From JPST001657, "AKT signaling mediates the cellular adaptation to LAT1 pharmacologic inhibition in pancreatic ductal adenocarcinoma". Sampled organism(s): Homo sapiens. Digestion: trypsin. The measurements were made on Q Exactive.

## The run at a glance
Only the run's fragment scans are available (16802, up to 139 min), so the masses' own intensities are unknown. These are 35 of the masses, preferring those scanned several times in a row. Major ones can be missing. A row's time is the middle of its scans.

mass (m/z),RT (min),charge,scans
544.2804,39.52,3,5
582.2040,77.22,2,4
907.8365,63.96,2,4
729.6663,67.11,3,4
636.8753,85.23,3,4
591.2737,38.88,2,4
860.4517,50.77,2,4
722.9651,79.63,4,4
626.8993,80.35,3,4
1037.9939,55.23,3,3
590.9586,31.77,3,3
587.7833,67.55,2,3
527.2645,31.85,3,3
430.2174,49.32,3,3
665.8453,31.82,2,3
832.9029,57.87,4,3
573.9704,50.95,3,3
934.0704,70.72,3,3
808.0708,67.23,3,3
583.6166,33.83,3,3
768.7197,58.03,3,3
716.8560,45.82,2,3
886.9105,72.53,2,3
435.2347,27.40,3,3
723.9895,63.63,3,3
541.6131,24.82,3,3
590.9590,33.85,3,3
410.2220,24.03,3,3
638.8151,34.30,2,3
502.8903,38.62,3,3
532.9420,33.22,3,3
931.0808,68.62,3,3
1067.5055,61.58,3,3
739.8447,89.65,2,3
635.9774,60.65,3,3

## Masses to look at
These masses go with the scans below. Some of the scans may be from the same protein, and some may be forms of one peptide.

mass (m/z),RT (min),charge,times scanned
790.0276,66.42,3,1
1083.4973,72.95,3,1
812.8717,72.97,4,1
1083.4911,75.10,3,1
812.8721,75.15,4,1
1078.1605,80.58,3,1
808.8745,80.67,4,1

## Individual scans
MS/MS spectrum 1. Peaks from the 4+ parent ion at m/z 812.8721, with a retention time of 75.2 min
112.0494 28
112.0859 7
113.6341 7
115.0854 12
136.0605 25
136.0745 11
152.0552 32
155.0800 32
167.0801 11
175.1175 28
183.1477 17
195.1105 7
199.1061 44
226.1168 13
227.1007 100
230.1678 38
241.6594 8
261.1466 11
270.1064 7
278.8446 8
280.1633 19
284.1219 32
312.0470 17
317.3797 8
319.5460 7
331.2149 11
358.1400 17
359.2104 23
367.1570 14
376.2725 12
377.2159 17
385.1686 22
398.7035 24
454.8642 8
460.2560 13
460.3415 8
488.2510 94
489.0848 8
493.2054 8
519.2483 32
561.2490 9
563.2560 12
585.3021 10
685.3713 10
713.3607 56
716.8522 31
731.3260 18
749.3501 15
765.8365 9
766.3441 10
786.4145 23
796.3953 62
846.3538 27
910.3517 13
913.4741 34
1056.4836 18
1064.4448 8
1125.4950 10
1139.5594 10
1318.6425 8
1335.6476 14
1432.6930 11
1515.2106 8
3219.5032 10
Putative IDs:
  [TMT6plex]-EEPQTVPEMPGETPPLS[Phospho]PIDM[Oxidation]ESQER 50%
  [TMT6plex]-EEPQTVPEMPGET[Phospho]PPLSPIDM[Oxidation]ESQER 35%
Ions assigned (best match):
* 112.0859 = immonium R-NH3
* 175.1175 = y1
* 230.1678 = intact tag
* 284.1219 = int. PGE
* 331.2149 = a1
* 358.1400 = int. PEM
* 359.2104 = b1
* 385.1686 = int. PGET
* 460.2560 = a2
* 488.2510 = b2
* 519.2483 = y4
* 585.3021 = b3
* 713.3607 = b4
* 731.3260 = y6-CH4SO
* 796.3953 = b5-H2O
* 846.3538 = y7-CH4SO
* 910.3517 = y7
* 913.4741 = b6
* 1056.4836 = y9-CH4SO
* 1139.5594 = b8

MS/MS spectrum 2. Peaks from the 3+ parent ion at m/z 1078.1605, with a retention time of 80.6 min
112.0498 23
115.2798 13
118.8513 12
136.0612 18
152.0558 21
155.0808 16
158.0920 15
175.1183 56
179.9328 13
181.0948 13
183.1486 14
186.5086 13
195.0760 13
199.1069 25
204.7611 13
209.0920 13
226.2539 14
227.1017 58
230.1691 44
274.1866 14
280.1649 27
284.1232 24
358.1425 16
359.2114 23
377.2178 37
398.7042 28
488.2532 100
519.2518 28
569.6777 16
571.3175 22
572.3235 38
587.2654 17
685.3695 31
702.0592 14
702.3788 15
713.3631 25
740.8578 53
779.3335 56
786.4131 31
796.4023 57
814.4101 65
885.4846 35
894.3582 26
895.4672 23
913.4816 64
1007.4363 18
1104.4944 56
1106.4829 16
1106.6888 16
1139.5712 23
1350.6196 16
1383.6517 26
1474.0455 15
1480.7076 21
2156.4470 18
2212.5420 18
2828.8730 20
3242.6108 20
Putative IDs:
  [TMT6plex]-EEPQTVPEMPGETPPLS[Phospho]PIDMESQER 99%
Ions assigned:
* 155.0808 = int. PG
* 158.0920 = y1-NH3
* 175.1183 = y1
* 181.0948 = int. TP-H2O
* 199.1069 = int. TP
* 209.0920 = int. EP-H2O
* 227.1017 = int. EP
* 230.1691 = intact tag
* 284.1232 = int. PGE
* 358.1425 = int. PEM
* 359.2114 = b1
* 488.2532 = b2
* 519.2518 = y4
* 587.2654 = y10-H3PO4++
* 685.3695 = a4
* 713.3631 = b4
* 740.8578 = y13-H3PO4++
* 779.3335 = y6
* 786.4131 = a5
* 796.4023 = b5-H2O
* 814.4101 = b5
* 885.4846 = a6
* 894.3582 = y7
* 895.4672 = b6-H2O
* 913.4816 = b6
* 1007.4363 = y8
* 1104.4944 = y9
* 1139.5712 = b8
* 1383.6517 = y12-H3PO4
* 1480.7076 = y13-H3PO4

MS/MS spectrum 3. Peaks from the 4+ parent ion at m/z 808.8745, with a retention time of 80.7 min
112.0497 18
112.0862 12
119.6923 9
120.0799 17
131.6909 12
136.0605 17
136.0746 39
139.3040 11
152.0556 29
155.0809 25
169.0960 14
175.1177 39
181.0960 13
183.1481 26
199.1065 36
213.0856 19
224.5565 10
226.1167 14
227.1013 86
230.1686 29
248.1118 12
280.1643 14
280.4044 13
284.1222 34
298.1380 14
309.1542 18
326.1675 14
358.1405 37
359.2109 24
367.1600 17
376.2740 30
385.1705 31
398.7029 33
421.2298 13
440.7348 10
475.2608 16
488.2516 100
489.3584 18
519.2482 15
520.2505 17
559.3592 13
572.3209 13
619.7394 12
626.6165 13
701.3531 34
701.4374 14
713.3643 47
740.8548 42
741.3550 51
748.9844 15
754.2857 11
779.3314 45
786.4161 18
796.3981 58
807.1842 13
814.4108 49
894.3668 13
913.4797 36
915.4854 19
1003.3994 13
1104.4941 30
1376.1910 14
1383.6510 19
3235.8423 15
The same neutral mass as scan 2, at another charge and at about the same time. Shared peaks include that scan's b2, b4, b5, b6, y1, y4, y6 and y9.
Putative IDs:
  [TMT6plex]-EEPQTVPEMPGETPPLS[Phospho]PIDMESQER 90%
Ions assigned:
* 112.0862 = immonium R-NH3
* 175.1177 = y1
* 230.1686 = intact tag
* 284.1222 = int. PGE
* 326.1675 = int. VPE
* 358.1405 = int. PEM
* 359.2109 = b1
* 385.1705 = int. PGET
* 488.2516 = b2
* 519.2482 = y4
* 713.3643 = b4
* 740.8548 = y13-H3PO4++
* 741.3550 = y13-H3PO4++ M+1
* 779.3314 = y6
* 786.4161 = a5
* 796.3981 = b5-H2O
* 814.4108 = b5
* 913.4797 = b6
* 1104.4941 = y9
* 1383.6510 = y12-H3PO4

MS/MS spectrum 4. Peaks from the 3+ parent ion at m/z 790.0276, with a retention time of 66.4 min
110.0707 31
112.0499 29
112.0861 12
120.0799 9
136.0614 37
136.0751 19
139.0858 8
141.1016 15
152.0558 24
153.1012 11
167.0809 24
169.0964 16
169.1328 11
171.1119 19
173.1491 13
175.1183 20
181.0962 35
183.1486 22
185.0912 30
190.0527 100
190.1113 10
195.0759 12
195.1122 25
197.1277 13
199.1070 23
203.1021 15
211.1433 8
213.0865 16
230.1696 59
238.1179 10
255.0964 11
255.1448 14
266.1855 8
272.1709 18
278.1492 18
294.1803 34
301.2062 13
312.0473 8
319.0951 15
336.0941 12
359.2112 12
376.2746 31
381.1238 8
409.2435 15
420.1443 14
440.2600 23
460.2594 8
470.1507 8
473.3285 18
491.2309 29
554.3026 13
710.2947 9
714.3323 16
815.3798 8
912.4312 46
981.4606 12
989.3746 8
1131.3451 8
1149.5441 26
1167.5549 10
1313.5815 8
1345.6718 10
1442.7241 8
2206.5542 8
Putative IDs:
  [Acetyl]-M[Oxidation]ETPTPLPPVPAS[Phospho]PTC[Carbamidomethyl]NPAPR 98%
Ions assigned:
* 112.0861 = immonium R-NH3
* 175.1183 = y1
* 190.0527 = b1
* 255.0964 = b2-CH4SO
* 255.1448 = y2-NH3
* 272.1709 = y2
* 294.1803 = int. PPV
* 319.0951 = b2
* 336.0941 = int. PAS[Phospho]
* 409.2435 = int. PTPL
* 420.1443 = b3
* 440.2600 = y4
* 491.2309 = y9-H3PO4++
* 554.3026 = y5
* 714.3323 = y6
* 815.3798 = y7
* 912.4312 = y8
* 981.4606 = y9-H3PO4
* 1149.5441 = y11-H3PO4
* 1345.6718 = y13-H3PO4
* 1442.7241 = y14-H3PO4

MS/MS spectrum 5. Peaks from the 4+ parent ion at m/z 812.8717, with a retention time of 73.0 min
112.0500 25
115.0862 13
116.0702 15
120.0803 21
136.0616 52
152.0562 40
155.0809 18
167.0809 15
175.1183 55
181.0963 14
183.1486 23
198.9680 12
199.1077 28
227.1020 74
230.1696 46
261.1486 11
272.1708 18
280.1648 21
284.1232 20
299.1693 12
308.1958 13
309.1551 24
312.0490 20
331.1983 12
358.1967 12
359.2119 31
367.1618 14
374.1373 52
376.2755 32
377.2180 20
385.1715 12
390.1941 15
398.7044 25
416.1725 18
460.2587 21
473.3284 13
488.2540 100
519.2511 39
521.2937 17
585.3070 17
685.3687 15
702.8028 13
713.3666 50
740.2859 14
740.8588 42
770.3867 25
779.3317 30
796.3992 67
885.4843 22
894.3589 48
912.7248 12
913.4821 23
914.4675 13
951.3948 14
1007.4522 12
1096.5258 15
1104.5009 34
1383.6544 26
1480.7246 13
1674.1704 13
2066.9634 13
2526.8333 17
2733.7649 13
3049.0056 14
Against scan 3, this peptide measures about 15.99 Da heavier. Shared peaks include scan 3's b1, b2, b4, b6, y1, y4, y6 and y9.
Putative IDs:
  [TMT6plex]-EEPQTVPEM[Oxidation]PGETPPLS[Phospho]PIDMESQER 95%
Ions assigned:
* 175.1183 = y1
* 230.1696 = intact tag
* 284.1232 = int. PGE
* 308.1958 = int. PPL
* 359.2119 = b1
* 374.1373 = int. PEM[Oxidation]
* 385.1715 = int. PGET
* 460.2587 = a2
* 488.2540 = b2
* 519.2511 = y4
* 585.3070 = b3
* 685.3687 = a4
* 713.3666 = b4
* 740.8588 = y13-H3PO4++
* 779.3317 = y6
* 796.3992 = b5-H2O
* 885.4843 = a6
* 894.3589 = y7
* 913.4821 = b6
* 1007.4522 = y8
* 1104.5009 = y9
* 1383.6544 = b10

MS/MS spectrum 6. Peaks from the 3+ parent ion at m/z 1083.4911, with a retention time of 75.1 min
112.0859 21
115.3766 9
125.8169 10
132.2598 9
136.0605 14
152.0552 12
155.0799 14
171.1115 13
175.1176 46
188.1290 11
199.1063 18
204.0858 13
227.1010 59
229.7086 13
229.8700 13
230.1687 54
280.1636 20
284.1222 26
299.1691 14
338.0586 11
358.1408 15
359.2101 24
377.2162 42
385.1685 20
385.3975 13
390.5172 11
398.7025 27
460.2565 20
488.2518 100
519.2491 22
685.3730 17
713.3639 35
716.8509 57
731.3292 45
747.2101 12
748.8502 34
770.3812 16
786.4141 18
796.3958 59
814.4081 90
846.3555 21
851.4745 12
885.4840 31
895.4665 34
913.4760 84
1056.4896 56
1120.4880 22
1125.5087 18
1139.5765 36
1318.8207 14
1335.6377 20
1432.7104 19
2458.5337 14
The same neutral mass as scan 5, in a different charge state, but 2 min later. A modification may sit on another residue here, which would move the fragments between the two sites. Recurring here: scan 5's b1, b2, b4, b6, y1 and y4.
Putative IDs:
  [TMT6plex]-EEPQTVPEMPGETPPLS[Phospho]PIDM[Oxidation]ESQER 85%
Ions assigned:
* 112.0859 = immonium R-NH3
* 155.0799 = int. PG
* 171.1115 = int. TP-CO
* 175.1176 = y1
* 199.1063 = int. TP
* 227.1010 = int. EP
* 230.1687 = intact tag
* 284.1222 = int. PGE
* 358.1408 = int. PEM
* 359.2101 = b1
* 385.1685 = int. PGET
* 460.2565 = a2
* 488.2518 = b2
* 519.2491 = y4
* 713.3639 = b4
* 731.3292 = y6-CH4SO
* 748.8502 = y13-H3PO4++
* 786.4141 = a5
* 796.3958 = b5-H2O
* 814.4081 = b5
* 846.3555 = y7-CH4SO
* 885.4840 = a6
* 895.4665 = b6-H2O
* 913.4760 = b6
* 1056.4896 = y9-CH4SO
* 1120.4880 = y9
* 1139.5765 = b8

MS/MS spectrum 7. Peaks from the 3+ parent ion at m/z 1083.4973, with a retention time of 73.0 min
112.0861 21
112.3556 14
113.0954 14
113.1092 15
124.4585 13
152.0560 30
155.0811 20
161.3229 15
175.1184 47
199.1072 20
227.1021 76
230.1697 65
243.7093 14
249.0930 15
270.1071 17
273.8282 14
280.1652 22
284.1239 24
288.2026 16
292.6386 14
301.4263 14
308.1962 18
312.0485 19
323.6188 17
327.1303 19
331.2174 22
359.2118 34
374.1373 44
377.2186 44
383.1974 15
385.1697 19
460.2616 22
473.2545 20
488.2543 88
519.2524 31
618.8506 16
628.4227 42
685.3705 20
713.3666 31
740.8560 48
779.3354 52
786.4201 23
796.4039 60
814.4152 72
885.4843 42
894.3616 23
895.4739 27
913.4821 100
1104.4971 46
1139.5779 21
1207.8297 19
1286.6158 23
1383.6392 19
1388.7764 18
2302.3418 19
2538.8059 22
The same neutral mass as scan 5, in a different charge state and at about the same time. The peaks in common include that scan's b2, b4, b6, y1, y4, y6, y7 and y9.
Putative IDs:
  [TMT6plex]-EEPQTVPEM[Oxidation]PGETPPLS[Phospho]PIDMESQER 90%
Ions assigned:
* 112.0861 = immonium R-NH3
* 155.0811 = int. PG
* 175.1184 = y1
* 199.1072 = int. TP
* 227.1021 = int. EP
* 230.1697 = intact tag
* 284.1239 = int. PGE
* 308.1962 = int. PPL
* 331.2174 = a1
* 359.2118 = b1
* 374.1373 = int. PEM[Oxidation]
* 385.1697 = int. PGET
* 460.2616 = a2
* 488.2543 = b2
* 519.2524 = y4
* 685.3705 = a4
* 713.3666 = b4
* 740.8560 = y13-H3PO4++
* 779.3354 = y6
* 786.4201 = a5
* 796.4039 = b5-H2O
* 814.4152 = b5
* 885.4843 = a6
* 894.3616 = y7
* 895.4739 = b6-H2O
* 913.4821 = b6
* 1104.4971 = y9
* 1139.5779 = b8
* 1286.6158 = b9

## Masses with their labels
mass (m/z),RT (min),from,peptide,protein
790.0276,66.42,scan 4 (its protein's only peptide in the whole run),[Acetyl]-M[Oxidation]ETPTPLPPVPAS[Phospho]PTC[Carbamidomethyl]NPAPR,ZBTB9 (rests on one peptide)
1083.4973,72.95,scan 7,[TMT6plex]-EEPQTVPEM[Oxidation]PGETPPLS[Phospho]PIDMESQER,JUN
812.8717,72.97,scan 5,[TMT6plex]-EEPQTVPEM[Oxidation]PGETPPLS[Phospho]PIDMESQER,JUN
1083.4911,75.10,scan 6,[TMT6plex]-EEPQTVPEMPGETPPLS[Phospho]PIDM[Oxidation]ESQER,JUN
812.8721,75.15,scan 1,[TMT6plex]-EEPQTVPEMPGETPPLS[Phospho]PIDM[Oxidation]ESQER (site uncertain),JUN
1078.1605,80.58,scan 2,[TMT6plex]-EEPQTVPEMPGETPPLS[Phospho]PIDMESQER,JUN
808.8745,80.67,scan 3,[TMT6plex]-EEPQTVPEMPGETPPLS[Phospho]PIDMESQER,JUN